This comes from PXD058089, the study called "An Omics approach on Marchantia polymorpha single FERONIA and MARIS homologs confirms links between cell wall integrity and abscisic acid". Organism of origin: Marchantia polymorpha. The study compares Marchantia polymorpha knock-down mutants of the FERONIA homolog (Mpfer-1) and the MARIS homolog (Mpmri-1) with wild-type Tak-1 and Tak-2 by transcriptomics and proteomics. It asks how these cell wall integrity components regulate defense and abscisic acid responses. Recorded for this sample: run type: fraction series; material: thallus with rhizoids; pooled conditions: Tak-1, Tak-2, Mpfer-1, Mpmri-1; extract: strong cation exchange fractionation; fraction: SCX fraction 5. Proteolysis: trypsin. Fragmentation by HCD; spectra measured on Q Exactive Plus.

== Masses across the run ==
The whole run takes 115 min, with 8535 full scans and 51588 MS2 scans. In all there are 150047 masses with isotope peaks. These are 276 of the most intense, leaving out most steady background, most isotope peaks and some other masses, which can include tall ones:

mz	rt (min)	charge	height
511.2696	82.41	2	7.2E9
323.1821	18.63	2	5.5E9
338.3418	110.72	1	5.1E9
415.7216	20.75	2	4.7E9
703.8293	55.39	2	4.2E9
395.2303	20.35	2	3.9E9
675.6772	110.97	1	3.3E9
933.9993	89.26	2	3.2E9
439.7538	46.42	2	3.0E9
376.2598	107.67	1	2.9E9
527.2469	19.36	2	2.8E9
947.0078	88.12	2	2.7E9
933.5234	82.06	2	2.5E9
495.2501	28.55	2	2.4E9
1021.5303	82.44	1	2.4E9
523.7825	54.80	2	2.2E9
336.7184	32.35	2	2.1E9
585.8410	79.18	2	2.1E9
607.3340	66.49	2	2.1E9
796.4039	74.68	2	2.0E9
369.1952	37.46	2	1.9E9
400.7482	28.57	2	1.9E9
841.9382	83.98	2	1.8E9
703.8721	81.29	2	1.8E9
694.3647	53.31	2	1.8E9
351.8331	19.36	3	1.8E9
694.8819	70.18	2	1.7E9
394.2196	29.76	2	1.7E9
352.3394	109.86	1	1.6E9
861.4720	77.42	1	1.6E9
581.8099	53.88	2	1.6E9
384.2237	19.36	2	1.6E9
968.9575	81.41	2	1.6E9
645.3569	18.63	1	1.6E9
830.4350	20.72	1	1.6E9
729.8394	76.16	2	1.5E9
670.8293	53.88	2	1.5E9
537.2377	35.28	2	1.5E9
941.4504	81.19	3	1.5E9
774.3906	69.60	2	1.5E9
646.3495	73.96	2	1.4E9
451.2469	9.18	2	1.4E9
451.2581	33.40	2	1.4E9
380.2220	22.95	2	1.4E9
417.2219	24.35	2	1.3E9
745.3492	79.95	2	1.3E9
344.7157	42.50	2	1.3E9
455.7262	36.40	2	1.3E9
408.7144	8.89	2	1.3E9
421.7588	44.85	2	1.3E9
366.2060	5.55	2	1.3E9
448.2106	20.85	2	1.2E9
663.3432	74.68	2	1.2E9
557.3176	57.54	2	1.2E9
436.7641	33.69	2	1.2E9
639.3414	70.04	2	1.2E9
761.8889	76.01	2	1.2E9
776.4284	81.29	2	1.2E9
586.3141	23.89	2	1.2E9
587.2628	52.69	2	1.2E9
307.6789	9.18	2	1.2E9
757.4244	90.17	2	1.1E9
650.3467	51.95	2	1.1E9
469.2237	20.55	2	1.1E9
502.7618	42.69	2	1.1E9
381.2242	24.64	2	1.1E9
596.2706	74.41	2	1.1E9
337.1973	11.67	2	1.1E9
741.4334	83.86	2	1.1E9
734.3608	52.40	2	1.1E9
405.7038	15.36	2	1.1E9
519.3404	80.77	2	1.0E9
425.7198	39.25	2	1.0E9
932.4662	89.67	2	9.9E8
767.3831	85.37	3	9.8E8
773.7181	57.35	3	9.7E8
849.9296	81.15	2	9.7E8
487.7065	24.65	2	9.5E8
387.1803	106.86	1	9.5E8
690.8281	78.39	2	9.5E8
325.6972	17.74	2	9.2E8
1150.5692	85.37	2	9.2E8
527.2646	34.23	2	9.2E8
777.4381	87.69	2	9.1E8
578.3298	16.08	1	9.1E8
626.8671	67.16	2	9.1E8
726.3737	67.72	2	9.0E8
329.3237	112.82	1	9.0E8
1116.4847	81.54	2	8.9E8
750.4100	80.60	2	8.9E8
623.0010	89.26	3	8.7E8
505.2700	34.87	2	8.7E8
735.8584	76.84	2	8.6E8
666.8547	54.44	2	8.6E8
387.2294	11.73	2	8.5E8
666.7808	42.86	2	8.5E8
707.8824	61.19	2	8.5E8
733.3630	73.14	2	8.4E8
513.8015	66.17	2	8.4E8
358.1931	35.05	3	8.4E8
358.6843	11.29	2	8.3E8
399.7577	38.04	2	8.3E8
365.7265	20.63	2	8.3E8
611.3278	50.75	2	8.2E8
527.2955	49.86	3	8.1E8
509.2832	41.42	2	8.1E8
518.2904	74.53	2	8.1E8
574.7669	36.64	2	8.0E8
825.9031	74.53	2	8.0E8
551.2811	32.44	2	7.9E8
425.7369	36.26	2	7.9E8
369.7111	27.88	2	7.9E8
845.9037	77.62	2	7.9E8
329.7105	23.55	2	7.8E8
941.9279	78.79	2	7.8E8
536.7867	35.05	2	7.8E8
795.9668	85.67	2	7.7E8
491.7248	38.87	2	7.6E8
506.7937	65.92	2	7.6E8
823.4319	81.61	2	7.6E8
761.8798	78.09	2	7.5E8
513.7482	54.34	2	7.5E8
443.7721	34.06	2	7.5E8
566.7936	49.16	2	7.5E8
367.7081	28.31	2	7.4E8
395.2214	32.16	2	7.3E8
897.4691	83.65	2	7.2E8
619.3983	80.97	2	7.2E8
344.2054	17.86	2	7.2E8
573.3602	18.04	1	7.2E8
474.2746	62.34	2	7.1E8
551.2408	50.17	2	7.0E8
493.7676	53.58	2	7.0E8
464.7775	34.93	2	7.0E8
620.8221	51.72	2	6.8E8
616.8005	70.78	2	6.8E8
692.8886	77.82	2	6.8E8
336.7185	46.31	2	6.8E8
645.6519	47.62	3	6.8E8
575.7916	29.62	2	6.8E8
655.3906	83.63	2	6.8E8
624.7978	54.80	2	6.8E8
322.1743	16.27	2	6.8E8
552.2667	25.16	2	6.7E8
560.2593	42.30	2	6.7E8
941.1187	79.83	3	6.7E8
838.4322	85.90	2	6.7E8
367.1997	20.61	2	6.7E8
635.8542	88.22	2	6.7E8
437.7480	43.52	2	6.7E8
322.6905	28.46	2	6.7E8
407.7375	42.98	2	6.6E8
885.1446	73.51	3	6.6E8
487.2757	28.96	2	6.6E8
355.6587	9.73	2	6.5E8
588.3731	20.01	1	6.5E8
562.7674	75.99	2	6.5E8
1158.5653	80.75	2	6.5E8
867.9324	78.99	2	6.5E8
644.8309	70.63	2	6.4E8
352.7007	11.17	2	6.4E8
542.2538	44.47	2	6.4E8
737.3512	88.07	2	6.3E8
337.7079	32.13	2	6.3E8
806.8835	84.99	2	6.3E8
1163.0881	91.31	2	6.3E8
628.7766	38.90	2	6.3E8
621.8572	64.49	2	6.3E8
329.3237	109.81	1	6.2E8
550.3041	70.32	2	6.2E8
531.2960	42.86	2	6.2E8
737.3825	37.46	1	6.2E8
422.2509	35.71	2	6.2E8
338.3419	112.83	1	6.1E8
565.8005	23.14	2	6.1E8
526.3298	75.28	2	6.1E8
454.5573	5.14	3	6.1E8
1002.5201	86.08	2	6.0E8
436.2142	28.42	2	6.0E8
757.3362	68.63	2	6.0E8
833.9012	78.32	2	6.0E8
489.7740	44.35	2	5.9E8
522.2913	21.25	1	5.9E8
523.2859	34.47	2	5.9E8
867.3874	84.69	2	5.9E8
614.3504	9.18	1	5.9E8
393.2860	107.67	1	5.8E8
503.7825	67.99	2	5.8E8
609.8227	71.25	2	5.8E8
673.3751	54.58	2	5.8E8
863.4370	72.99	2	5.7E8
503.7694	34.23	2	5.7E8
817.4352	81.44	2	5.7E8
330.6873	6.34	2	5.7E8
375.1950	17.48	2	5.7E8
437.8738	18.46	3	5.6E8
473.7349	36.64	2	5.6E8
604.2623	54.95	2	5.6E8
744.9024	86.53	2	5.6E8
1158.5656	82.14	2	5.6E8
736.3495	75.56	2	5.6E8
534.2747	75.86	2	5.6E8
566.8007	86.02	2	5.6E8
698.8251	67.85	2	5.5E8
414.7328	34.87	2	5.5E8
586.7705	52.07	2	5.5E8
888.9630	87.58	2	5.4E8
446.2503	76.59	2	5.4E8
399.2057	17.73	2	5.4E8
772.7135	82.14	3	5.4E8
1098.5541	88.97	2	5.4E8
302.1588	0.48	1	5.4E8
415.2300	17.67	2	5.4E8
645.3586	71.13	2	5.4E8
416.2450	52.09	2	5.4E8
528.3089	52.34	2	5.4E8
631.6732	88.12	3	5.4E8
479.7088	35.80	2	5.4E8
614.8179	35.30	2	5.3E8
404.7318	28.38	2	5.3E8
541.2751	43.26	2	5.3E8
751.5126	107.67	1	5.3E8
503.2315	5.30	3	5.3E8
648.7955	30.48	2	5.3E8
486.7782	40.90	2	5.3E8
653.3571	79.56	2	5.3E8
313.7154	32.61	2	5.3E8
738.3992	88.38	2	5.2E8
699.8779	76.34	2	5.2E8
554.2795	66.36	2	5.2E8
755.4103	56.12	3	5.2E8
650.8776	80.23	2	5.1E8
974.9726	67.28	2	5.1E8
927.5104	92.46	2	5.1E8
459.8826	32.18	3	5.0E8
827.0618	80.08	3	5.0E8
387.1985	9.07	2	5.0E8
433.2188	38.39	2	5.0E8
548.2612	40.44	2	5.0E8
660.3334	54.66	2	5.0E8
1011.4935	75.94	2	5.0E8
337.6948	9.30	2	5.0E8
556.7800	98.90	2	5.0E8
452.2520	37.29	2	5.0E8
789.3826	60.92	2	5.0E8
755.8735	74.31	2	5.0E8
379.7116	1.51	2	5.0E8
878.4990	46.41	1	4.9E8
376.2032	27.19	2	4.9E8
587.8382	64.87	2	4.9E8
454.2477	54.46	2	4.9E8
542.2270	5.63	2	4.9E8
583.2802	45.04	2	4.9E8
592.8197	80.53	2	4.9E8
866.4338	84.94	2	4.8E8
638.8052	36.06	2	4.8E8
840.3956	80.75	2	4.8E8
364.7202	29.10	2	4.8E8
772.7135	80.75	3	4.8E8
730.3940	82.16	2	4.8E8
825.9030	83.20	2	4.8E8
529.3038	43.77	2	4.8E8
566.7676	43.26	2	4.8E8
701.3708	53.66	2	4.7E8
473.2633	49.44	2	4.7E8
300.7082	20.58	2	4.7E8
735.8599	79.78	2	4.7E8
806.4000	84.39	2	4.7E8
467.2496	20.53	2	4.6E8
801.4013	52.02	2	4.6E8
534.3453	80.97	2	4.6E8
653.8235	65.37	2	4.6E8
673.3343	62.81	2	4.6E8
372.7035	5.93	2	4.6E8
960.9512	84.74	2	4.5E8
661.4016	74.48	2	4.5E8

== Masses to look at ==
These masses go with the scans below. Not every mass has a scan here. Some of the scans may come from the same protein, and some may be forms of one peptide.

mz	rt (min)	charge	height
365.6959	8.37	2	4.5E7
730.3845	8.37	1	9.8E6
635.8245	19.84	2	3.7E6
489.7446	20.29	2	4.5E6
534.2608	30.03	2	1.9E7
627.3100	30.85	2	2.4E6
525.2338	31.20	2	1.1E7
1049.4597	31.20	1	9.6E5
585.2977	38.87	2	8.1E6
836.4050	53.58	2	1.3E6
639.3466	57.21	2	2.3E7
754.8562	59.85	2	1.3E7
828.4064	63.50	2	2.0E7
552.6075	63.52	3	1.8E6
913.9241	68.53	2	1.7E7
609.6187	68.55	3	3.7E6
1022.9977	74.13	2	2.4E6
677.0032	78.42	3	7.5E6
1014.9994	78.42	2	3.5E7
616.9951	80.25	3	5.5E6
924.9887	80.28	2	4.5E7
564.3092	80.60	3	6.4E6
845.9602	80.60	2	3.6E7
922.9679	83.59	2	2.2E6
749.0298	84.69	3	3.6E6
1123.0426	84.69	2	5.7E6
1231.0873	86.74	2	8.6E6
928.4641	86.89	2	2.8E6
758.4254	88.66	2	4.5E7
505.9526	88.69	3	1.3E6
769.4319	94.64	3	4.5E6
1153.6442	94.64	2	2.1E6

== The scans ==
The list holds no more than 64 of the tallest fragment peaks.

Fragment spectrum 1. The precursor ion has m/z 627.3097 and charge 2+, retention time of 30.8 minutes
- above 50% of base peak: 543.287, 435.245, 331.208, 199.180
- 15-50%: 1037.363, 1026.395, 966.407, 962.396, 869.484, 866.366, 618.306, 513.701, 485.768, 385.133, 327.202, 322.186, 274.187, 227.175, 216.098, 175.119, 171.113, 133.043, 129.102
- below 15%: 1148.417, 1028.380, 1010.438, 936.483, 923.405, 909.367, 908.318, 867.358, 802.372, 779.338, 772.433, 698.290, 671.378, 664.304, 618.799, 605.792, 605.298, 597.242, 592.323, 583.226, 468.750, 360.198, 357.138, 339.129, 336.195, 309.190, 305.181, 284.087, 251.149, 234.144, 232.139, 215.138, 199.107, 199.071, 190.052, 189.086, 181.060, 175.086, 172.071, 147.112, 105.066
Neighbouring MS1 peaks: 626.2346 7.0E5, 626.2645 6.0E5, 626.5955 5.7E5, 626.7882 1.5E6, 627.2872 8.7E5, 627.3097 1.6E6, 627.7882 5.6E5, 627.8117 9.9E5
Peptide call: [-17.0265]-QGDTPTKPDVGR 0.99
From: non-specific serine/threonine protein kinase (AXG93_2587s1380, A0A176WSA1)
Fragment matches:
- y1, 175.119
- y2, 232.139
- b3, 284.087
- internal-PTK-H2O, 309.190
- internal-PTK, 327.202
- y3, 331.208
- y6^2, 336.195
- a4, 357.138
- b4, 385.133
- y8^2, 435.245
- y9^2, 485.768
- y5, 543.287
- precursor-H2O^2, 618.306
- precursor-NH3^2, 618.799
- y6, 671.378
- y7, 772.433
- y8, 869.484
- b9, 923.405
Looks chimeric with: LIC[+57.0215]SDQM[+15.9949]DVR (2+), giving b2 227.175, y2 274.187, y5 664.304, y6 779.338, y7 866.366, y8 1026.395

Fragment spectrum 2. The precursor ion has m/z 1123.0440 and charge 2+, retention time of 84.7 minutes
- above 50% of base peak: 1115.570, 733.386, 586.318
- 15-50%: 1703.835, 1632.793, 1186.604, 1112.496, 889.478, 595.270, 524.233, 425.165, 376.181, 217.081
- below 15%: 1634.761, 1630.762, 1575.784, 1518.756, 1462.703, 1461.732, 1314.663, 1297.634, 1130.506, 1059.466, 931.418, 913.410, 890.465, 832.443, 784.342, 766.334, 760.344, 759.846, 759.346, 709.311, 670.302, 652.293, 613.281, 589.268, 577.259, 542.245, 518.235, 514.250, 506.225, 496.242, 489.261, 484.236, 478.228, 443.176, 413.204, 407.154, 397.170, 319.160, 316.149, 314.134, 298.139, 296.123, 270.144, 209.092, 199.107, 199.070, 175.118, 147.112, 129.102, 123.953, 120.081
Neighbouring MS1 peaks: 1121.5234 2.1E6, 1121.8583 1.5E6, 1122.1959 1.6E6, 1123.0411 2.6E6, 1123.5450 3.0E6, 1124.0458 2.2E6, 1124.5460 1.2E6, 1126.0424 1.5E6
Peptide call: EPSEVAGGGFQAPEGVFPLGGDK 0.99
From: non-specific serine/threonine protein kinase (AXG93_2587s1380, A0A176WSA1)
Fragment matches:
- imm(F), 120.081
- y1-H2O, 129.102
- y1, 147.112
- internal-SE-H2O, 199.070
- a2, 199.107
- b2-H2O, 209.092
- internal-SE, 217.081
- b3-H2O, 296.123
- internal-APE, 298.139
- b3, 314.134
- internal-SEV, 316.149
- y3, 319.160
- y4, 376.181
- internal-PSEV, 413.204
- b4-H2O, 425.165
- b4, 443.176
- internal-PSEVA, 484.236
- y5, 489.261
- a5, 514.250
- b5-H2O, 524.233
- b5, 542.245
- y6, 586.318
- b6-H2O, 595.270
- b6, 613.281
- b7-H2O, 652.293
- b7, 670.302
- b8-H2O, 709.311
- y7, 733.386
- b9-H2O, 766.334
- b9, 784.342
- y9, 889.478
- b10-H2O, 913.410
- b10, 931.418
- b11, 1059.466
- b12-H2O, 1112.496
- y11, 1115.570
- b12, 1130.506
- y12, 1186.604
- y13-NH3, 1297.634
- y13, 1314.663
- y14, 1461.732
- y15, 1518.756
- y16, 1575.784
- y17, 1632.793
- y18, 1703.835

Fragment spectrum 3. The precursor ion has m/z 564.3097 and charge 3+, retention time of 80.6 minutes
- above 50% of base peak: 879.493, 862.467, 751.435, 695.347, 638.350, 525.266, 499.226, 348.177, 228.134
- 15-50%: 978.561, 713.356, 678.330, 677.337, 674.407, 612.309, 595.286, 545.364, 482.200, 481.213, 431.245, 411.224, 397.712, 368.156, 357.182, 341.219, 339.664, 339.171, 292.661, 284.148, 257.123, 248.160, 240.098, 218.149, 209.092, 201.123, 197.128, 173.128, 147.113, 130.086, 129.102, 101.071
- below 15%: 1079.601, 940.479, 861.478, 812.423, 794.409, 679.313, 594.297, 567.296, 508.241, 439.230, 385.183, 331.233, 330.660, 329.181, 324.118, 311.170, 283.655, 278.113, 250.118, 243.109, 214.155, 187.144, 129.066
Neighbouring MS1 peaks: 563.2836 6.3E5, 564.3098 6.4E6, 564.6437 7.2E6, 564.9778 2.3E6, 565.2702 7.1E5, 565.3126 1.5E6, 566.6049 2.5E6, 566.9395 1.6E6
Peptide call: QQQNITVQLLNYTK 0.99
From: non-specific serine/threonine protein kinase (AXG93_2587s1380, A0A176WSA1)
Fragment matches:
- a1, 101.071
- y1-H2O, 129.102
- y1-NH3, 130.086
- y1, 147.113
- internal-TV-CO, 173.128
- internal-TV, 201.123
- internal-NI, 228.134
- b2-NH3, 240.098
- internal-QN, 243.109
- y2, 248.160
- internal-NY-CO, 250.118
- b2, 257.123
- internal-NY, 278.113
- internal-NIT-H2O, 311.170
- internal-NIT, 329.181
- internal-VQL, 341.219
- b3-NH3, 368.156
- b3, 385.183
- y3, 411.224
- y7-H2O^2, 431.245
- b4-H2O, 481.213
- b4-NH3, 482.200
- b4, 499.226
- y4-NH3, 508.241
- y4, 525.266
- b5-H2O, 594.297
- b5-NH3, 595.286
- b5, 612.309
- y5, 638.350
- b6-H2O, 695.347
- b6, 713.356
- y6, 751.435
- b7-H2O, 794.409
- b7, 812.423
- y7-H2O, 861.478
- y7-NH3, 862.467
- y7, 879.493
- b8, 940.479
- y8, 978.561
- y9, 1079.601

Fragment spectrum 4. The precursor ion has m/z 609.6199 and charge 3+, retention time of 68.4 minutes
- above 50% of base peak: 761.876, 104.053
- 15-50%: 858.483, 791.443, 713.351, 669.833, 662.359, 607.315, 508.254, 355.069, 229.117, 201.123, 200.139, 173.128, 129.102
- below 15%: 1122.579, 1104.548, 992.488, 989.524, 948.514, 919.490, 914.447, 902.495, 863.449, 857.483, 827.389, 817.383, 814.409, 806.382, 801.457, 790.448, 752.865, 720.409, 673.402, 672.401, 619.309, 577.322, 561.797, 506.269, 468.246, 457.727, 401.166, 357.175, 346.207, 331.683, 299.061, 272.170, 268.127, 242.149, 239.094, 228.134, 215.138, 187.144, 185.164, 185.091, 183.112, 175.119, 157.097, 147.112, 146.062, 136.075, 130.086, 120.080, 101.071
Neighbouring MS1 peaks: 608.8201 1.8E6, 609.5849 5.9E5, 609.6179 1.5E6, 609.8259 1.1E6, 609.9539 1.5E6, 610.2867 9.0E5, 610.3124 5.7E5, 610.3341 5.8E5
Peptide call: [+42.0106]-MMPSTDSSSAKPYNLR 0.99
From: non-specific serine/threonine protein kinase (AXG93_2587s1380, A0A176WSA1)
Fragment matches:
- imm(M), 104.053
- imm(Y), 136.075
- a1, 146.062
- y1, 175.119
- y5^2, 331.683
- internal-PSTD, 401.166
- y14^3, 508.254
- y10^2, 561.797
- y11^2, 619.309
- y5, 662.359
- y12^2, 669.833
- y13^2, 713.351
- y14-H2O^2, 752.865
- y14^2, 761.876
- y6, 790.448
- y15^2, 827.389
- y8, 948.514
- y10, 1122.579

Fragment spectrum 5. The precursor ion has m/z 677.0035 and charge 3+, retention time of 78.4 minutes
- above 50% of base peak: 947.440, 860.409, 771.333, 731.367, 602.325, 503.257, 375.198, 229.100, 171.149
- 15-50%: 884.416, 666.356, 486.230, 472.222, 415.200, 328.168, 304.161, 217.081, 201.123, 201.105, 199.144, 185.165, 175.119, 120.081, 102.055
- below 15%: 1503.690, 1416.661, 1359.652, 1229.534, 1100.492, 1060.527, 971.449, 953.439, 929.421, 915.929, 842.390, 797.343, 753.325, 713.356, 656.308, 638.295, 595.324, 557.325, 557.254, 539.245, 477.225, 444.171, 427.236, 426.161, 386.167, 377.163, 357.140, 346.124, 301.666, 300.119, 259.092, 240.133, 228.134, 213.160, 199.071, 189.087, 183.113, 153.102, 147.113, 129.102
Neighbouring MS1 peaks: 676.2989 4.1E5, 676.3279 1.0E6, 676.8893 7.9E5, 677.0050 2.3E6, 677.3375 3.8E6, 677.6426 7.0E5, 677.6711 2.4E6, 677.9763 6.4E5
Peptide call: VVPMVSGPSDLSEEVQAER 0.99
From: non-specific serine/threonine protein kinase (AXG93_2587s1380, A0A176WSA1)
Fragment matches:
- imm(E), 102.055
- a2, 171.149
- y1, 175.119
- internal-LS-H2O, 183.113
- internal-SE-CO, 189.087
- internal-SE-H2O, 199.071
- b2, 199.144
- internal-PM-CO, 201.105
- internal-LS, 201.123
- internal-SE, 217.081
- internal-VQ, 228.134
- internal-PM, 229.100
- internal-EE, 259.092
- internal-PSD, 300.119
- y5^2, 301.666
- y2, 304.161
- internal-VPM, 328.168
- internal-SEE, 346.124
- internal-GPSD, 357.140
- y3, 375.198
- internal-PMVS, 415.200
- b4, 427.236
- internal-PMVSG, 472.222
- y4-NH3, 486.230
- y4, 503.257
- b6-H2O, 595.324
- y5, 602.325
- y6-H2O, 713.356
- y6, 731.367
- y7, 860.409
- y17^2, 915.929
- y8, 947.440
- y9, 1060.527
- y13, 1416.661
- y14, 1503.690

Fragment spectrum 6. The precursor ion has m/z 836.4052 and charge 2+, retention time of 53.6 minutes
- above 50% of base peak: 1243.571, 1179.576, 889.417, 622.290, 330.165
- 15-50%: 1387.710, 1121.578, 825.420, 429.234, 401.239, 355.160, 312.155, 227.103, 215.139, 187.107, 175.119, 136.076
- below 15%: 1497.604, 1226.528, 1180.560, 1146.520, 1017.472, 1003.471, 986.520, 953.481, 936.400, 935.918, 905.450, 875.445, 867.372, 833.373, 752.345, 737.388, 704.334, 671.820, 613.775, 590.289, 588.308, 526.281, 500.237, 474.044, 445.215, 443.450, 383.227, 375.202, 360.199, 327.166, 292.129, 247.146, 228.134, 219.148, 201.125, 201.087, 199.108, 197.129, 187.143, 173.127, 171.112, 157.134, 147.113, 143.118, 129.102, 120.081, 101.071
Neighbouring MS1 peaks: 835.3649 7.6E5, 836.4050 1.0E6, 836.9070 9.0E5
Peptide call: LTDVPEQPGM[+15.9949]ADGGLR 0.99
From: non-specific serine/threonine protein kinase (AXG93_2587s1380, A0A176WSA1)
Fragment matches:
- imm(Q), 101.071
- internal-GL-CO, 143.118
- internal-GL, 171.112
- y1, 175.119
- a2, 187.143
- b2-H2O, 197.129
- internal-PE-CO, 199.108
- b2, 215.139
- internal-PE, 227.103
- internal-GGL, 228.134
- b3-H2O, 312.155
- b3, 330.165
- internal-PEQ, 355.160
- a4, 401.239
- b4, 429.234
- y9^2, 445.215
- b5, 526.281
- y6, 588.308
- y12-CH4SO^2, 590.289
- y12-NH3^2, 613.775
- y12^2, 622.290
- y13^2, 671.820
- y9-CH4SO, 825.420
- y9, 889.417
- y10-CH4SO, 953.481
- y10, 1017.472
- y11, 1146.520
- y12-CH4SO, 1179.576
- y12, 1243.571

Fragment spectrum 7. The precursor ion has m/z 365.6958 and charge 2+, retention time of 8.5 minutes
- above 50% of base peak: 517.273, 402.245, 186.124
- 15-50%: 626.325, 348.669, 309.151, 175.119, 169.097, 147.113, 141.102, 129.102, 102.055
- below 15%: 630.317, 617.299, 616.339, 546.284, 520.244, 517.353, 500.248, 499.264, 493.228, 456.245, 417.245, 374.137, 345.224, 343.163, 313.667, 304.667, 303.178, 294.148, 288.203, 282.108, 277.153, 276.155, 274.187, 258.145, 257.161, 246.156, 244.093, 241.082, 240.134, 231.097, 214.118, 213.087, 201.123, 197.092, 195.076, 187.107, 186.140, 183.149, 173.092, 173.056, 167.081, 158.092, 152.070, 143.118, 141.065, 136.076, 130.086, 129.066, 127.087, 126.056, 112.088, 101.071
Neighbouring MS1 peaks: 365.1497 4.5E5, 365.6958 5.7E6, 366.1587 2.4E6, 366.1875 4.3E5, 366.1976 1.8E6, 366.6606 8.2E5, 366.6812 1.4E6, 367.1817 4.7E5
Peptide call: NVDGAVR 0.99
From: non-specific serine/threonine protein kinase (AXG93_2587s1380, A0A176WSA1)
Fragment matches:
- internal-GA-CO, 101.071
- imm(R-NH3), 112.088
- internal-GA, 129.066
- y1-NH3, 158.092
- internal-DG, 173.056
- y1, 175.119
- a2, 186.124
- b2-NH3, 197.092
- b2, 214.118
- internal-DGA, 244.093
- y2-NH3, 257.161
- y2, 274.187
- internal-VDGA, 343.163
- y3, 345.224
- y4, 402.245
- y5-H2O, 499.264
- y5-NH3, 500.248
- y5, 517.273
- y6, 616.339

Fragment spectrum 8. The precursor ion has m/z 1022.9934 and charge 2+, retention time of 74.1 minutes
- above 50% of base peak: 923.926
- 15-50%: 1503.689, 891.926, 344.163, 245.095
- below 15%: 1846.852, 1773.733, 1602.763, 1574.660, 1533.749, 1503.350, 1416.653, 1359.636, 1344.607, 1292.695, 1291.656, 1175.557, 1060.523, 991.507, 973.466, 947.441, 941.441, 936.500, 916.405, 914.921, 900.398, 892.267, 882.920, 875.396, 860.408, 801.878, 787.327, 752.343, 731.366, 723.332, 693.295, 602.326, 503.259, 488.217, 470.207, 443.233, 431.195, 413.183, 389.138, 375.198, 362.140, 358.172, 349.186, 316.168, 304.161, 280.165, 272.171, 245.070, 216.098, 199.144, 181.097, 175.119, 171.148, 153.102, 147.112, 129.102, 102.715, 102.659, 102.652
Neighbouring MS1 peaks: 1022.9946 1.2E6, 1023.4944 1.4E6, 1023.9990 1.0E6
Compared with scan 5, the neutral mass is about 15.98 Da heavier. The peaks in common include scan 5's y4, y5, y6, y7, y8, y9, y13 and y14. Moved by the same mass, divided by the ion's charge: scan 5's y17^2 to 923.926.
Peptide call: VVPM[+15.9949]VSGPSDLSEEVQAER 0.99
From: non-specific serine/threonine protein kinase (AXG93_2587s1380, A0A176WSA1)
Fragment matches:
- a2, 171.148
- y1, 175.119
- b2, 199.144
- internal-PM[+15.9949], 245.095
- y2, 304.161
- internal-VPM[+15.9949], 344.163
- y3-NH3, 358.172
- y3, 375.198
- internal-PM[+15.9949]VS, 431.195
- b4, 443.233
- internal-PM[+15.9949]VSG, 488.217
- y4, 503.259
- y5, 602.326
- y6, 731.366
- y14^2, 752.343
- y15^2, 801.878
- y7, 860.408
- y16^2, 875.396
- y17-CH4SO^2, 891.926
- y17-H2O^2, 914.921
- y17^2, 923.926
- y8, 947.441
- y18^2, 973.466
- y9, 1060.523
- y10, 1175.557
- y12, 1359.636
- y13, 1416.653
- y14, 1503.689
- y15, 1602.763
- y17, 1846.852

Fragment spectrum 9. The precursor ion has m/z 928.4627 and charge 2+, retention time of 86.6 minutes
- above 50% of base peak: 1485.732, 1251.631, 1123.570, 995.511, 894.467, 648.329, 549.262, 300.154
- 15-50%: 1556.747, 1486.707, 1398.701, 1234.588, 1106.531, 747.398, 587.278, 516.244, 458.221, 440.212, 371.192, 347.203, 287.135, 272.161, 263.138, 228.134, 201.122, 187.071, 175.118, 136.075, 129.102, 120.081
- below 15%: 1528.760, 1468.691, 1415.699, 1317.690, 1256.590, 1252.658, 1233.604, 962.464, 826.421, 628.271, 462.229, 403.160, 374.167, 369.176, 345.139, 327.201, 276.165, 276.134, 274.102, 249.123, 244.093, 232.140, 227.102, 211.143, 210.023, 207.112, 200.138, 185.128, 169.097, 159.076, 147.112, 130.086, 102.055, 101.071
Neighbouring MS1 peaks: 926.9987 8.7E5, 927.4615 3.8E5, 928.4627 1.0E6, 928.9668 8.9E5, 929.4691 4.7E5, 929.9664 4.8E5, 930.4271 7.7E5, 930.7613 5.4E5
Peptide call: DALASFQQTFVVSDATR 0.99
From: non-specific serine/threonine protein kinase (AXG93_2587s1380, A0A176WSA1)
Fragment matches:
- imm(Q), 101.071
- imm(F), 120.081
- a2, 159.076
- y1, 175.118
- internal-AL, 185.128
- b2, 187.071
- internal-TF, 249.123
- a3, 272.161
- internal-SDA, 274.102
- internal-FQ, 276.134
- y2, 276.165
- b3, 300.154
- y3, 347.203
- b4, 371.192
- b5-H2O, 440.212
- b5, 458.221
- y4, 462.229
- y5, 549.262
- b6-H2O, 587.278
- y6, 648.329
- y7, 747.398
- y15-H2O^2, 826.421
- y8, 894.467
- b9, 962.464
- y9, 995.511
- y10-NH3, 1106.531
- y10, 1123.570
- y11-H2O, 1233.604
- y11-NH3, 1234.588
- y11, 1251.631
- y12, 1398.701
- y13-NH3, 1468.691
- y13, 1485.732
- y14, 1556.747

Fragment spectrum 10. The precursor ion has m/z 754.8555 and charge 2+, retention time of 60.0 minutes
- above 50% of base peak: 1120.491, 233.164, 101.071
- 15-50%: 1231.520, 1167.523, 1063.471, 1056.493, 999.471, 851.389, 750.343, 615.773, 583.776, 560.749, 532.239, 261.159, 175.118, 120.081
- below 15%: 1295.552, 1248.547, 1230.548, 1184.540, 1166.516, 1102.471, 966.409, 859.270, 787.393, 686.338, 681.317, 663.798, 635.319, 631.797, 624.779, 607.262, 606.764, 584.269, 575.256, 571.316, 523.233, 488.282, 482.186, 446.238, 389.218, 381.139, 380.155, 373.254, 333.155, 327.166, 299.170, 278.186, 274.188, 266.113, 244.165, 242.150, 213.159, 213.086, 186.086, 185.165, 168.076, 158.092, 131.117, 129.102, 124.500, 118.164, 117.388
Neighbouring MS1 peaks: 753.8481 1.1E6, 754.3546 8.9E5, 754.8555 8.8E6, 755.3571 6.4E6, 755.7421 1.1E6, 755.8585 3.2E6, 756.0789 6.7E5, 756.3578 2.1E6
Peptide call: FLQGPDTDM[+15.9949]DVVR 0.99
From: non-specific serine/threonine protein kinase (AXG93_2587s1380, A0A176WSA1)
Fragment matches:
- imm(Q), 101.071
- imm(F), 120.081
- y1-NH3, 158.092
- y1, 175.118
- internal-QG, 186.086
- internal-PD, 213.086
- a2, 233.164
- internal-LQ, 242.150
- b2, 261.159
- y2, 274.188
- internal-LQG, 299.170
- y3, 373.254
- b3, 389.218
- b4, 446.238
- y4, 488.282
- y9-H2O^2, 523.233
- y9^2, 532.239
- y10^2, 560.749
- y5-CH4SO, 571.316
- y11-H2O^2, 615.773
- y11^2, 624.779
- y5, 635.319
- y12^2, 681.317
- y6, 750.343
- y7-CH4SO, 787.393
- y7, 851.389
- y8, 966.409
- y9-CH4SO, 999.471
- y10-CH4SO, 1056.493
- y9, 1063.471
- y10-H2O, 1102.471
- y10, 1120.491
- y11-H2O, 1230.548
- y11-NH3, 1231.520
- y11, 1248.547

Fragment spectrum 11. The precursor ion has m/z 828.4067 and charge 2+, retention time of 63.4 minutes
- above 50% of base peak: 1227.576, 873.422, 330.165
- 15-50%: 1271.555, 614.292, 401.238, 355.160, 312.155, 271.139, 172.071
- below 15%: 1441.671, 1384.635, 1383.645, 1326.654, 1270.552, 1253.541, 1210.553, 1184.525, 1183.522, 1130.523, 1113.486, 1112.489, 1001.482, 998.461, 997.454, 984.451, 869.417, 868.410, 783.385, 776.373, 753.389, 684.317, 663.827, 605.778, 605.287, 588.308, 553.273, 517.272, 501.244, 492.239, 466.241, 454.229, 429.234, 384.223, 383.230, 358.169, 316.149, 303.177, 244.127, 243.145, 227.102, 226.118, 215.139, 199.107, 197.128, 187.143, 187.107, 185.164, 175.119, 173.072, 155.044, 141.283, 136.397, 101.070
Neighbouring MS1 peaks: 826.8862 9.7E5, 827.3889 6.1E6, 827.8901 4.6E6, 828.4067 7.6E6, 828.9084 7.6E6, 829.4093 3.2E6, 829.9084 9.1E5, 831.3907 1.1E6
Relative to scan 6, this peptide measures about 16.00 Da lighter. Shared peaks include scan 6's b2, b3, b4, y1 and y6. Moved by the same mass, divided by the ion's charge: that scan's y9 to 873.422, y10 to 1001.482, y11 to 1130.523, y12 to 1227.576, y12^2 to 614.292.
Peptide call: LTDVPEQPGMADGGLR 0.99
From: non-specific serine/threonine protein kinase (AXG93_2587s1380, A0A176WSA1)
Fragment matches:
- imm(Q), 101.070
- y1, 175.119
- a2, 187.143
- b2-H2O, 197.128
- internal-PE-CO, 199.107
- b2, 215.139
- internal-QP, 226.118
- internal-PE, 227.102
- b3-H2O, 312.155
- internal-TDV, 316.149
- b3, 330.165
- internal-PEQ, 355.160
- a4, 401.238
- b4, 429.234
- internal-VPEQ, 454.229
- y10-H2O^2, 492.239
- y10^2, 501.244
- y5, 517.272
- y6, 588.308
- y12-H2O^2, 605.287
- y12-NH3^2, 605.778
- y12^2, 614.292
- y13^2, 663.827
- y8, 776.373
- b7, 783.385
- y9, 873.422
- y10-NH3, 984.451
- y10, 1001.482
- y11, 1130.523
- y12-NH3, 1210.553
- y12, 1227.576
- y13, 1326.654
- y14, 1441.671

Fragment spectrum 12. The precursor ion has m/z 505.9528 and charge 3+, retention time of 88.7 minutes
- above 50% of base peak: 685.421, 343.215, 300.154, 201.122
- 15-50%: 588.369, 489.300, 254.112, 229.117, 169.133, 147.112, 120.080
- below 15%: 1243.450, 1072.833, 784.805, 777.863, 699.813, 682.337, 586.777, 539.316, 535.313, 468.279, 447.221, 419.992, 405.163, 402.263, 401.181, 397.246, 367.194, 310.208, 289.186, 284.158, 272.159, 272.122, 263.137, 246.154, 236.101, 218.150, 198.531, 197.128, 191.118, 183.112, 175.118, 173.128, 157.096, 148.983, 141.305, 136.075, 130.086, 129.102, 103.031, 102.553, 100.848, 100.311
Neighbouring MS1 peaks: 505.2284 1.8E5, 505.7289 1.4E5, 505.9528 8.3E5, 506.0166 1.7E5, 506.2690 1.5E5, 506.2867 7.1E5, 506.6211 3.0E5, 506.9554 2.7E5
Peptide call: DLAFPSSIPVSLAAK 0.99
From: non-specific serine/threonine protein kinase (AXG93_2587s1380, A0A176WSA1)
Fragment matches:
- imm(F), 120.080
- y1-H2O, 129.102
- y1-NH3, 130.086
- y1, 147.112
- internal-PV-CO, 169.133
- internal-PV, 197.128
- a2, 201.122
- y2, 218.150
- b2, 229.117
- internal-PSS-H2O, 254.112
- internal-PSS, 272.122
- a3, 272.159
- internal-PVS, 284.158
- y3, 289.186
- b3, 300.154
- internal-IPV, 310.208
- y7^2, 343.215
- internal-SIPV, 397.246
- b4, 447.221
- internal-PVSLA, 468.279
- y5, 489.300
- y11^2, 535.313
- internal-PVSLAA, 539.316
- y6, 588.369
- y7, 685.421

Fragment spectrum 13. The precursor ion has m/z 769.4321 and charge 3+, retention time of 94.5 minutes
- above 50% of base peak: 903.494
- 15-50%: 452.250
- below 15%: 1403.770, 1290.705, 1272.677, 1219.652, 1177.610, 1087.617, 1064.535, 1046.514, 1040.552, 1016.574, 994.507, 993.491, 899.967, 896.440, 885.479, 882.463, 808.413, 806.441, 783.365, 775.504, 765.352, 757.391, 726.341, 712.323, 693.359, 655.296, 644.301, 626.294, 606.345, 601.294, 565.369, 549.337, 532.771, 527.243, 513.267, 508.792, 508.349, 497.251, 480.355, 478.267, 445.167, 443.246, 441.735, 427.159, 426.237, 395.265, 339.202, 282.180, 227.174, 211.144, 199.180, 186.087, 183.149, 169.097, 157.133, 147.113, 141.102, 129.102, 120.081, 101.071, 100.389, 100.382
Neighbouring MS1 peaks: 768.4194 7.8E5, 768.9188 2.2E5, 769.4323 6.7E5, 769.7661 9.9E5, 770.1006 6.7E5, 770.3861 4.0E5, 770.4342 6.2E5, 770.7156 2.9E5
Peptide call: LLPALGPLGSDGQALPLSQSMLK 0.99
From: non-specific serine/threonine protein kinase (AXG93_2587s1380, A0A176WSA1)
Fragment matches:
- imm(Q), 101.071
- y1-H2O, 129.102
- internal-PA-CO, 141.102
- y1, 147.113
- internal-PA, 169.097
- internal-LP-CO, 183.149
- internal-GQ, 186.087
- a2, 199.180
- internal-LP, 211.144
- b2, 227.174
- internal-LPA, 282.180
- internal-PALG, 339.202
- b4, 395.265
- y8-H2O^2, 443.246
- y8^2, 452.250
- y4, 478.267
- a5, 480.355
- b5, 508.349
- y9^2, 508.792
- internal-PLSQS, 513.267
- internal-PLGSDG, 527.243
- internal-PALGPL, 549.337
- b6, 565.369
- internal-PLSQSM, 644.301
- y6, 693.359
- y15-H2O^2, 757.391
- b8, 775.504
- y7, 806.441
- y8-H2O, 885.479
- y18^2, 899.967
- y8, 903.494
- y9, 1016.574
- y21^2, 1040.552
- y10, 1087.617
- b13, 1219.652
- y12, 1272.677
- b14, 1290.705
- b15, 1403.770

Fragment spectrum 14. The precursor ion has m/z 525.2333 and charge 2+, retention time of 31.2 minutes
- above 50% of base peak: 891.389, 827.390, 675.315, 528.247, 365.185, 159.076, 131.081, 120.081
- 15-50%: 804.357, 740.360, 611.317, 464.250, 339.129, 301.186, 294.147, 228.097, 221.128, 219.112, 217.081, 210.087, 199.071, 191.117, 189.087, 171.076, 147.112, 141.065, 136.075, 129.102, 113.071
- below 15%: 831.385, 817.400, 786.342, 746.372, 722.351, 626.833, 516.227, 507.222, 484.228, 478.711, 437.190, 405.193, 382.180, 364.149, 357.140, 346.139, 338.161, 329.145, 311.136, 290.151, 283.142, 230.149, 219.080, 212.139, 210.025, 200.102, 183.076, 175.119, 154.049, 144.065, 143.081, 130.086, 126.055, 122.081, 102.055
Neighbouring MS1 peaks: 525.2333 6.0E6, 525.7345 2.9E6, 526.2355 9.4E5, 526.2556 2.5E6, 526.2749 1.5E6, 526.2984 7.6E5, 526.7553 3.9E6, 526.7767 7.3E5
Peptide call: GTSEFYAM[+15.9949]K 0.99
From: non-specific serine/threonine protein kinase (AXG93_2587s1380, A0A176WSA1)
Fragment matches:
- imm(E), 102.055
- imm(F), 120.081
- y1-H2O, 129.102
- y1-NH3, 130.086
- a2, 131.081
- imm(Y), 136.075
- b2-H2O, 141.065
- y1, 147.112
- b2, 159.076
- internal-TS-H2O, 171.076
- internal-TS, 189.087
- internal-SE-H2O, 199.071
- internal-SE, 217.081
- internal-AM[+15.9949], 219.080
- b3-H2O, 228.097
- y2-CH4SO, 230.149
- internal-FY-CO, 283.142
- y2, 294.147
- y3-CH4SO, 301.186
- internal-FY, 311.136
- y5^2, 338.161
- internal-SEF-H2O, 346.139
- b4-H2O, 357.140
- internal-SEF, 364.149
- y3, 365.185
- y7-H2O^2, 437.190
- y4-CH4SO, 464.250
- precursor-H2O^2, 516.227
- y4, 528.247
- y5-CH4SO, 611.317
- y5, 675.315
- y6-CH4SO, 740.360
- y6-H2O, 786.342
- y6, 804.357
- y7-CH4SO, 827.390
- y7, 891.389

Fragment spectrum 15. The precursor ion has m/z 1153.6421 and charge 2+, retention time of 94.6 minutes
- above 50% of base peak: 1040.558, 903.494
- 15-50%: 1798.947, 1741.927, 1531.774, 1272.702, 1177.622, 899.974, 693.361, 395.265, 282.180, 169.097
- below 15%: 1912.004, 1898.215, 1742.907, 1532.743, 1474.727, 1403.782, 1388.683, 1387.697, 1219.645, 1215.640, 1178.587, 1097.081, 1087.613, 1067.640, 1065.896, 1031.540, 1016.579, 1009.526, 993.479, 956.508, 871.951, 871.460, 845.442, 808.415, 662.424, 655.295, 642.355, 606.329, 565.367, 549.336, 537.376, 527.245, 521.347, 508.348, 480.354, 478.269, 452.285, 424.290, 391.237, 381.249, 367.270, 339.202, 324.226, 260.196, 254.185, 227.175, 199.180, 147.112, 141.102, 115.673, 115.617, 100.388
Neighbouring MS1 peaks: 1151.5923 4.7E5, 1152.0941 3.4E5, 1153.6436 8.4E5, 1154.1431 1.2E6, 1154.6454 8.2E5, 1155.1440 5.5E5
Same neutral mass as scan 13, in a different charge state and at about the same time. The peaks in common include that scan's y4, y6, y8, y9, y10, y12, y18^2 and y21^2.
Peptide call: LLPALGPLGSDGQALPLSQSMLK 0.99
From: non-specific serine/threonine protein kinase (AXG93_2587s1380, A0A176WSA1)
Fragment matches:
- internal-PA-CO, 141.102
- y1, 147.112
- internal-PA, 169.097
- a2, 199.180
- b2, 227.175
- y2, 260.196
- internal-LPA, 282.180
- b3, 324.226
- internal-PALG, 339.202
- a4, 367.270
- internal-LGPL, 381.249
- y3, 391.237
- b4, 395.265
- y4, 478.269
- a5, 480.354
- b5, 508.348
- internal-PLGSDG, 527.245
- a6, 537.376
- internal-PALGPL, 549.336
- b6, 565.367
- y5, 606.329
- b7, 662.424
- y6, 693.361
- y17^2, 871.460
- y18^2, 899.974
- y8, 903.494
- y19^2, 956.508
- y9, 1016.579
- y21-H2O^2, 1031.540
- y21^2, 1040.558
- y10, 1087.613
- y22^2, 1097.081
- y12, 1272.702
- b15, 1403.782
- y15, 1531.774
- y17, 1741.927
- y18, 1798.947
- y19, 1912.004

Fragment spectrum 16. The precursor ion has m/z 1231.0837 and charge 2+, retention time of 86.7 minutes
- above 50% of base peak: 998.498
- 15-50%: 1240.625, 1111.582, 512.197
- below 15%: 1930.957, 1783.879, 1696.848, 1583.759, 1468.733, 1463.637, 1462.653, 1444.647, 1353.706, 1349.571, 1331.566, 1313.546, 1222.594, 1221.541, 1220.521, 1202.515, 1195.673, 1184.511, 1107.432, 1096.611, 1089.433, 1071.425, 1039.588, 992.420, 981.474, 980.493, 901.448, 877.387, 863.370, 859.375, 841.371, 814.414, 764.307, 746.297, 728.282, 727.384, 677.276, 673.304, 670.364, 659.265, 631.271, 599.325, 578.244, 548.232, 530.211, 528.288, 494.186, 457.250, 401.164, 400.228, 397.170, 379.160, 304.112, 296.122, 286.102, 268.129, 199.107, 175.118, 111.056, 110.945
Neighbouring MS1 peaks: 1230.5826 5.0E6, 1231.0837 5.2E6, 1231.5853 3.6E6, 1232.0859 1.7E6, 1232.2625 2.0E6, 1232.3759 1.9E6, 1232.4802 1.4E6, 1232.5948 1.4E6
Peptide call: EPSTDFSLDDLELPSSGAAAGPGAR selected as M+1 0.99
From: non-specific serine/threonine protein kinase (AXG93_2587s1380, A0A176WSA1)
Fragment matches:
- y1, 175.118
- a2, 199.107
- internal-STD-H2O, 286.102
- b3-H2O, 296.122
- internal-STD, 304.112
- b4-H2O, 397.170
- y4, 400.228
- internal-PSTD, 401.164
- y5, 457.250
- b5-H2O, 512.197
- y6, 528.288
- b5, 530.211
- internal-PSTDF, 548.232
- y7, 599.325
- b6-H2O, 659.265
- y8, 670.364
- b6, 677.276
- y9, 727.384
- b7-H2O, 746.297
- b7, 764.307
- y10, 814.414
- b8-H2O, 859.375
- b8, 877.387
- y11, 901.448
- y12-H2O, 980.493
- y12-NH3, 981.474
- b9, 992.420
- y12, 998.498
- b10-H2O, 1089.433
- y13, 1111.582
- b11-H2O, 1202.515
- b11, 1220.521
- y14, 1240.625
- b12-H2O, 1331.566
- b12, 1349.571
- y15, 1353.706
- b13-H2O, 1444.647
- b13, 1462.653
- y16, 1468.733
- y17, 1583.759
- y18, 1696.848
- y19, 1783.879
- y20, 1930.957

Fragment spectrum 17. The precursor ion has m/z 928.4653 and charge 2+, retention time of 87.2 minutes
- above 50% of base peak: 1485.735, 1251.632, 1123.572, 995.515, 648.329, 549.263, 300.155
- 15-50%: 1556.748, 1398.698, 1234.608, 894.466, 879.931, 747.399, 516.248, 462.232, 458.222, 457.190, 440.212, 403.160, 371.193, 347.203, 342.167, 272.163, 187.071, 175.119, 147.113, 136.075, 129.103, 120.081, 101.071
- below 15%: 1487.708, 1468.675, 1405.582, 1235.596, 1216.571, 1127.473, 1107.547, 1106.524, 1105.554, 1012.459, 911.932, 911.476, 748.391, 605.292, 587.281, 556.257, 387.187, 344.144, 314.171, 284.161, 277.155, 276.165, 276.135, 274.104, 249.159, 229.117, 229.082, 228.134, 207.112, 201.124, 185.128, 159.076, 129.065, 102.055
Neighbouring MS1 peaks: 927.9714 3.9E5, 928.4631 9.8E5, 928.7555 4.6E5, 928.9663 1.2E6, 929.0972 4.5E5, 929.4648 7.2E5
The same precursor as scan 9. The peaks in common include scan 9's y6, y7, y8, y9, y10, y11, y12 and y13.
Peptide call: DALASFQQTFVVSDATR 0.99
From: non-specific serine/threonine protein kinase (AXG93_2587s1380, A0A176WSA1)
Fragment matches:
- imm(Q), 101.071
- imm(F), 120.081
- a2, 159.076
- y1, 175.119
- internal-AL, 185.128
- b2, 187.071
- a3, 272.163
- internal-SDA, 274.104
- internal-FQ, 276.135
- y2, 276.165
- b3, 300.155
- y3, 347.203
- b4, 371.193
- b5-H2O, 440.212
- b5, 458.222
- y4, 462.232
- y5, 549.263
- b6-H2O, 587.281
- b6, 605.292
- y6, 648.329
- y7, 747.399
- y8, 894.466
- y9, 995.515
- y10-H2O, 1105.554
- y10, 1123.572
- y11-NH3, 1234.608
- y11, 1251.632
- y12, 1398.698
- y13, 1485.735

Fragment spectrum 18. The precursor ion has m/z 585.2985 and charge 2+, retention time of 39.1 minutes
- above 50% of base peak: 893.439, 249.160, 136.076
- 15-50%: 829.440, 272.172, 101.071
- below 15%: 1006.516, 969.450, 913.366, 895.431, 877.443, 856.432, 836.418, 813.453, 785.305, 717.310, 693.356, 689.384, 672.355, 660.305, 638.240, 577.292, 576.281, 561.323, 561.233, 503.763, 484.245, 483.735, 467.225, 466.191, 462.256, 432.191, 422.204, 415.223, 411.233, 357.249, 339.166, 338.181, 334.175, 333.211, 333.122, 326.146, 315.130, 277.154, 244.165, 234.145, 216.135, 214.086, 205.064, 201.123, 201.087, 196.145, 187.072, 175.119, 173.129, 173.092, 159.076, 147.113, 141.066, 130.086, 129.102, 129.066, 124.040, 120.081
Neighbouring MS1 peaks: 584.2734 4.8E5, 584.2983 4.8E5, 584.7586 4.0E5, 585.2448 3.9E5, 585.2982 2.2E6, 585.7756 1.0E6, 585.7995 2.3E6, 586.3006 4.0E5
Peptide call: YIGM[+15.9949]QVEVSK 0.99
From: non-specific serine/threonine protein kinase (AXG93_2587s1380, A0A176WSA1)
Fragment matches:
- imm(Q), 101.071
- y1-H2O, 129.102
- y1-NH3, 130.086
- imm(Y), 136.076
- y1, 147.113
- internal-GM[+15.9949], 205.064
- y2-H2O, 216.135
- y2, 234.145
- a2, 249.160
- b2, 277.154
- internal-GM[+15.9949]Q, 333.122
- y3, 333.211
- b3, 334.175
- internal-GM[+15.9949]QV, 432.191
- y4, 462.256
- y9^2, 503.763
- y5, 561.323
- y6-NH3, 672.355
- y6, 689.384
- y8-CH4SO, 829.440
- y7, 836.418
- y8, 893.439
- y9, 1006.516

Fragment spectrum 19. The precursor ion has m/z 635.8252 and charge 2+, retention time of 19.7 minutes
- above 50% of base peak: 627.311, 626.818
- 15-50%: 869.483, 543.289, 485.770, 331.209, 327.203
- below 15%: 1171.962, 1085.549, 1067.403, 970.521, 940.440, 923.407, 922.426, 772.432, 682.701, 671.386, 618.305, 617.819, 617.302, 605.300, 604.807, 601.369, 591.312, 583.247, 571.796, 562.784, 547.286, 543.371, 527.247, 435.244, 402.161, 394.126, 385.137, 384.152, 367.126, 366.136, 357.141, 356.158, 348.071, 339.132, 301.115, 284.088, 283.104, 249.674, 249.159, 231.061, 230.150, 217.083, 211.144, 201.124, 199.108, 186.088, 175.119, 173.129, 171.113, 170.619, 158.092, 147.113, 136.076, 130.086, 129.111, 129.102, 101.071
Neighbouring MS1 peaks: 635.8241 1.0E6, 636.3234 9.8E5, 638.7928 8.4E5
Against scan 1, the neutral mass is about 17.03 Da heavier. The peaks in common include that scan's y1, y3, y5, y6, y7, y8, y8^2 and y9^2. Moved by the same mass: that scan's b3 to 301.115, b4 to 402.161, b9 to 940.440.
Peptide call: QGDTPTKPDVGR 0.99
From: non-specific serine/threonine protein kinase (AXG93_2587s1380, A0A176WSA1)
Fragment matches:
- a1, 101.071
- a2, 158.092
- internal-TP-CO, 171.113
- y1, 175.119
- b2, 186.088
- internal-TP, 199.108
- internal-DT, 217.083
- internal-TK, 230.150
- b3-H2O, 283.104
- b3-NH3, 284.088
- b3, 301.115
- internal-PTK, 327.203
- y3, 331.209
- b4-H2O, 384.152
- b4-NH3, 385.137
- b4, 402.161
- y8^2, 435.244
- y9^2, 485.770
- y5, 543.289
- y11-H2O^2, 562.784
- y11^2, 571.796
- precursor-H2O^2, 626.818
- precursor-NH3^2, 627.311
- y6, 671.386
- y7, 772.432
- y8, 869.483
- b9-H2O, 922.426
- b9-NH3, 923.407
- b9, 940.440

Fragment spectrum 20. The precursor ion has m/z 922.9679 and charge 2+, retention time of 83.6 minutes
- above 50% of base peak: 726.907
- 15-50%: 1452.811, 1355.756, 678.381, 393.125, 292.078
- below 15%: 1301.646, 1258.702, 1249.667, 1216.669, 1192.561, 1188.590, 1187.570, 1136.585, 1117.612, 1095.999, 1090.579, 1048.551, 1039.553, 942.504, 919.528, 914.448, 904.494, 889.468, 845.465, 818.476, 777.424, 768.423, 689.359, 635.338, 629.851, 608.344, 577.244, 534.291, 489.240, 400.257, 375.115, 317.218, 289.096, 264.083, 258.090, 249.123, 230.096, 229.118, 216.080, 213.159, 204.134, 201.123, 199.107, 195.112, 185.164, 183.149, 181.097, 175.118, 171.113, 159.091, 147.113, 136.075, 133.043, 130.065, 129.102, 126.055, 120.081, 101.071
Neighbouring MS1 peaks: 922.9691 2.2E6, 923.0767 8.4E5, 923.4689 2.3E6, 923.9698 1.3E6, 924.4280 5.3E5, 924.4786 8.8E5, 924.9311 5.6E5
Peptide call: C[+57.0215]MTPPPLETPIYQIGK 0.99
From: non-specific serine/threonine protein kinase (AXG93_2587s1380, A0A176WSA1)
Fragment matches:
- imm(Q), 101.071
- y1-H2O, 129.102
- a1, 133.043
- imm(Y), 136.075
- y1, 147.113
- internal-IG, 171.113
- internal-TP-H2O, 181.097
- internal-PP, 195.112
- internal-TP, 199.107
- y2, 204.134
- a2, 264.083
- b2, 292.078
- y3, 317.218
- b3-H2O, 375.115
- b3, 393.125
- internal-PPPLE, 534.291
- y5, 608.344
- y11^2, 629.851
- internal-PPPLET, 635.338
- y12^2, 678.381
- y13^2, 726.907
- y14-H2O^2, 768.423
- y14^2, 777.424
- y7, 818.476
- precursor-NH3^2, 914.448
- y8, 919.528
- y11, 1258.702
- y12, 1355.756
- y13, 1452.811

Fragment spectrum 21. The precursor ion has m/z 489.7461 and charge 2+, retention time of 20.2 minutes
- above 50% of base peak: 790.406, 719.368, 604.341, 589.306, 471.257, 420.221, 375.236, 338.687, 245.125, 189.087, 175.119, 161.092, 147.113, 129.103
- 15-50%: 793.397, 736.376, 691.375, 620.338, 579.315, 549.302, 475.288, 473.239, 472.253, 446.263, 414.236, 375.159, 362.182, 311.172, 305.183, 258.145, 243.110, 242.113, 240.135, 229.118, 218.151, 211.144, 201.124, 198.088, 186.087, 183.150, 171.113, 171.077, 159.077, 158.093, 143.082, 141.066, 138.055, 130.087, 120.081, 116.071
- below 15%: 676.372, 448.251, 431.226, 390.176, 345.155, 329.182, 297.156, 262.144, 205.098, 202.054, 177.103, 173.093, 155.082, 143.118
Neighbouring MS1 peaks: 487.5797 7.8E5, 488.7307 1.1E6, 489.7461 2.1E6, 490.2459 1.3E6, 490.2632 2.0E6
Peptide call: STADLASTGR 0.99
From: non-specific serine/threonine protein kinase (AXG93_2587s1380, A0A176WSA1)
Fragment matches:
- y1-NH3, 158.093
- a2, 161.092
- b2-H2O, 171.077
- y1, 175.119
- b2, 189.087
- b3-H2O, 242.113
- y4, 420.221
- y6, 604.341
- y7, 719.368
- y8, 790.406

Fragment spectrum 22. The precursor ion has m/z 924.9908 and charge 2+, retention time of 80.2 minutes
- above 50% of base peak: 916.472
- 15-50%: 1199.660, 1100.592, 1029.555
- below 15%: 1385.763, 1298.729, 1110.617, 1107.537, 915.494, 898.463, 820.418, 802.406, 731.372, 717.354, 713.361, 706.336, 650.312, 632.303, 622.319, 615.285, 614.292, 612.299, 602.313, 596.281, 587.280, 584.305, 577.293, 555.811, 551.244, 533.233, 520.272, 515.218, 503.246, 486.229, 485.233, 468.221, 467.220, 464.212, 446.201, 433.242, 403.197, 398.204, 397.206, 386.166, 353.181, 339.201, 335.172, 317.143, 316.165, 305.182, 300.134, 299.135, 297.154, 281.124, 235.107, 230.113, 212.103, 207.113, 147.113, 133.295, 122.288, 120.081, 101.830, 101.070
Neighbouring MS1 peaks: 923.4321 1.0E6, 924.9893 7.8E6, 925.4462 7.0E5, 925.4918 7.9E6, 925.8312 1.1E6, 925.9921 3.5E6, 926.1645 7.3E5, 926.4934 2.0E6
Peptide call: FSTQSVVALPLEGSQSAK 0.99
From: non-specific serine/threonine protein kinase (AXG93_2587s1380, A0A176WSA1)
Fragment matches:
- imm(Q), 101.070
- imm(F), 120.081
- y1, 147.113
- a2, 207.113
- internal-TQ-H2O, 212.103
- internal-TQ, 230.113
- b2, 235.107
- internal-STQ-H2O, 299.135
- y3, 305.182
- internal-STQ, 317.143
- internal-PLEG, 397.206
- y4, 433.242
- b4-H2O, 446.201
- b4, 464.212
- y5-NH3, 503.246
- y5, 520.272
- b5-H2O, 533.233
- b5, 551.244
- y6, 577.293
- internal-PLEGSQ, 612.299
- a6, 622.319
- b6-H2O, 632.303
- b6, 650.312
- y7, 706.336
- b7-H2O, 731.372
- b8-H2O, 802.406
- b8, 820.418
- y9-H2O, 898.463
- b9-H2O, 915.494
- y9, 916.472
- y10, 1029.555
- y11, 1100.592
- y12, 1199.660
- y13, 1298.729
- y14, 1385.763

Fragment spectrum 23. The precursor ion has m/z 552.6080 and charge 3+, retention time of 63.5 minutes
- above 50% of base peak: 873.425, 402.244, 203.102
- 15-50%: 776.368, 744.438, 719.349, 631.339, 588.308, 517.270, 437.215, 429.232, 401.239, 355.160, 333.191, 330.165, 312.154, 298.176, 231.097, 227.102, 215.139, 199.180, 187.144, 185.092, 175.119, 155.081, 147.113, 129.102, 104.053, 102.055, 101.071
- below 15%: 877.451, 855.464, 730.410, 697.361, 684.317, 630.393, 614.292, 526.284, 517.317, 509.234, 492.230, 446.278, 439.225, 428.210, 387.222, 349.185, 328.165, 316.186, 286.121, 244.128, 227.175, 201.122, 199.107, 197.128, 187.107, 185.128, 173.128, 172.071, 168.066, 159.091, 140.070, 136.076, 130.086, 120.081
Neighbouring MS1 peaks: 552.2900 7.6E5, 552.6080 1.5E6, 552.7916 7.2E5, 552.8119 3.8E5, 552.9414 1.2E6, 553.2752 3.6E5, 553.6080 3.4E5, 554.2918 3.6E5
Same neutral mass as scan 11, at another charge and at about the same time. The peaks in common include scan 11's b3, b4, y1, y5, y6, y8, y9 and y12^2.
Peptide call: LTDVPEQPGMADGGLR 0.99
From: non-specific serine/threonine protein kinase (AXG93_2587s1380, A0A176WSA1)
Fragment matches:
- imm(Q), 101.071
- imm(E), 102.055
- imm(M), 104.053
- internal-PG, 155.081
- y1, 175.119
- a2, 187.144
- b2-H2O, 197.128
- internal-PE-CO, 199.107
- b2, 215.139
- internal-PE, 227.102
- internal-PGM, 286.121
- b3-H2O, 312.154
- b3, 330.165
- internal-PEQ, 355.160
- a4, 401.239
- y4, 402.244
- y9-H2O^2, 428.210
- b4, 429.232
- y9^2, 437.215
- internal-PEQPG, 509.234
- y5, 517.270
- b5, 526.284
- y6, 588.308
- y12^2, 614.292
- y7, 719.349
- y8, 776.368
- y9, 873.425

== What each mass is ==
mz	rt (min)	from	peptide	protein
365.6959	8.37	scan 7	NVDGAVR	non-specific serine/threonine protein kinase (A0A176WSA1)
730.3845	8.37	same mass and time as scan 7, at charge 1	NVDGAVR	non-specific serine/threonine protein kinase (A0A176WSA1)
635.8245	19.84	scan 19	QGDTPTKPDVGR	non-specific serine/threonine protein kinase (A0A176WSA1)
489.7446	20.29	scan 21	STADLASTGR	non-specific serine/threonine protein kinase (A0A176WSA1)
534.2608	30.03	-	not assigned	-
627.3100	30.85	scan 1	[-17.0265]-QGDTPTKPDVGR	non-specific serine/threonine protein kinase (A0A176WSA1)
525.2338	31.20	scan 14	GTSEFYAM[+15.9949]K	non-specific serine/threonine protein kinase (A0A176WSA1)
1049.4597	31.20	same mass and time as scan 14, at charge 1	GTSEFYAM[+15.9949]K	non-specific serine/threonine protein kinase (A0A176WSA1)
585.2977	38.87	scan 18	YIGM[+15.9949]QVEVSK	non-specific serine/threonine protein kinase (A0A176WSA1)
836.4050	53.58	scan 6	LTDVPEQPGM[+15.9949]ADGGLR	non-specific serine/threonine protein kinase (A0A176WSA1)
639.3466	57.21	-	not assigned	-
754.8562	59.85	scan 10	FLQGPDTDM[+15.9949]DVVR	non-specific serine/threonine protein kinase (A0A176WSA1)
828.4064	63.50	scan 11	LTDVPEQPGMADGGLR	non-specific serine/threonine protein kinase (A0A176WSA1)
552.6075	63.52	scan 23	LTDVPEQPGMADGGLR	non-specific serine/threonine protein kinase (A0A176WSA1)
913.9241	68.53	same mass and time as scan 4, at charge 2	[+42.0106]-MMPSTDSSSAKPYNLR	non-specific serine/threonine protein kinase (A0A176WSA1)
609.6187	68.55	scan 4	[+42.0106]-MMPSTDSSSAKPYNLR	non-specific serine/threonine protein kinase (A0A176WSA1)
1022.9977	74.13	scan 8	VVPM[+15.9949]VSGPSDLSEEVQAER	non-specific serine/threonine protein kinase (A0A176WSA1)
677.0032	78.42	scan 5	VVPMVSGPSDLSEEVQAER	non-specific serine/threonine protein kinase (A0A176WSA1)
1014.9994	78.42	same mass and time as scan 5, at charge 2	VVPMVSGPSDLSEEVQAER	non-specific serine/threonine protein kinase (A0A176WSA1)
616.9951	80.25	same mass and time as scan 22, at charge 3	FSTQSVVALPLEGSQSAK	non-specific serine/threonine protein kinase (A0A176WSA1)
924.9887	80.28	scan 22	FSTQSVVALPLEGSQSAK	non-specific serine/threonine protein kinase (A0A176WSA1)
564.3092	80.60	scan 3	QQQNITVQLLNYTK	non-specific serine/threonine protein kinase (A0A176WSA1)
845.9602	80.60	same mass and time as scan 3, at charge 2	QQQNITVQLLNYTK	non-specific serine/threonine protein kinase (A0A176WSA1)
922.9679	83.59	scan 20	C[+57.0215]MTPPPLETPIYQIGK	non-specific serine/threonine protein kinase (A0A176WSA1)
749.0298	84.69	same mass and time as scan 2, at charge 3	EPSEVAGGGFQAPEGVFPLGGDK	non-specific serine/threonine protein kinase (A0A176WSA1)
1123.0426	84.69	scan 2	EPSEVAGGGFQAPEGVFPLGGDK	non-specific serine/threonine protein kinase (A0A176WSA1)
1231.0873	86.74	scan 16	EPSTDFSLDDLELPSSGAAAGPGAR selected as M+1	non-specific serine/threonine protein kinase (A0A176WSA1)
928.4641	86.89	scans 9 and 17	DALASFQQTFVVSDATR	non-specific serine/threonine protein kinase (A0A176WSA1)
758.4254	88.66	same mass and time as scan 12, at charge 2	DLAFPSSIPVSLAAK	non-specific serine/threonine protein kinase (A0A176WSA1)
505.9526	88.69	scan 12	DLAFPSSIPVSLAAK	non-specific serine/threonine protein kinase (A0A176WSA1)
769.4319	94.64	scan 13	LLPALGPLGSDGQALPLSQSMLK	non-specific serine/threonine protein kinase (A0A176WSA1)
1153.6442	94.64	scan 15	LLPALGPLGSDGQALPLSQSMLK	non-specific serine/threonine protein kinase (A0A176WSA1)

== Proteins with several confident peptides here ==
- Scans 1, 2, 3, 4, 5, 6, 7, 8, 9, 10, 11, 12, 13, 14, 15, 16, 17, 18, 19, 20, 21, 22 and 23: 17 peptides of non-specific serine/threonine protein kinase (AXG93_2587s1380, A0A176WSA1). These scans cover residues 1-16, 18-29, 77-99, 143-167, 189-230, 240-249, 284-300, 387-396, 474-491, 502-517, 630-642, 650-663, 723-729, 800-808, 1024-1038 and 1078-1093 of its 1115 residues.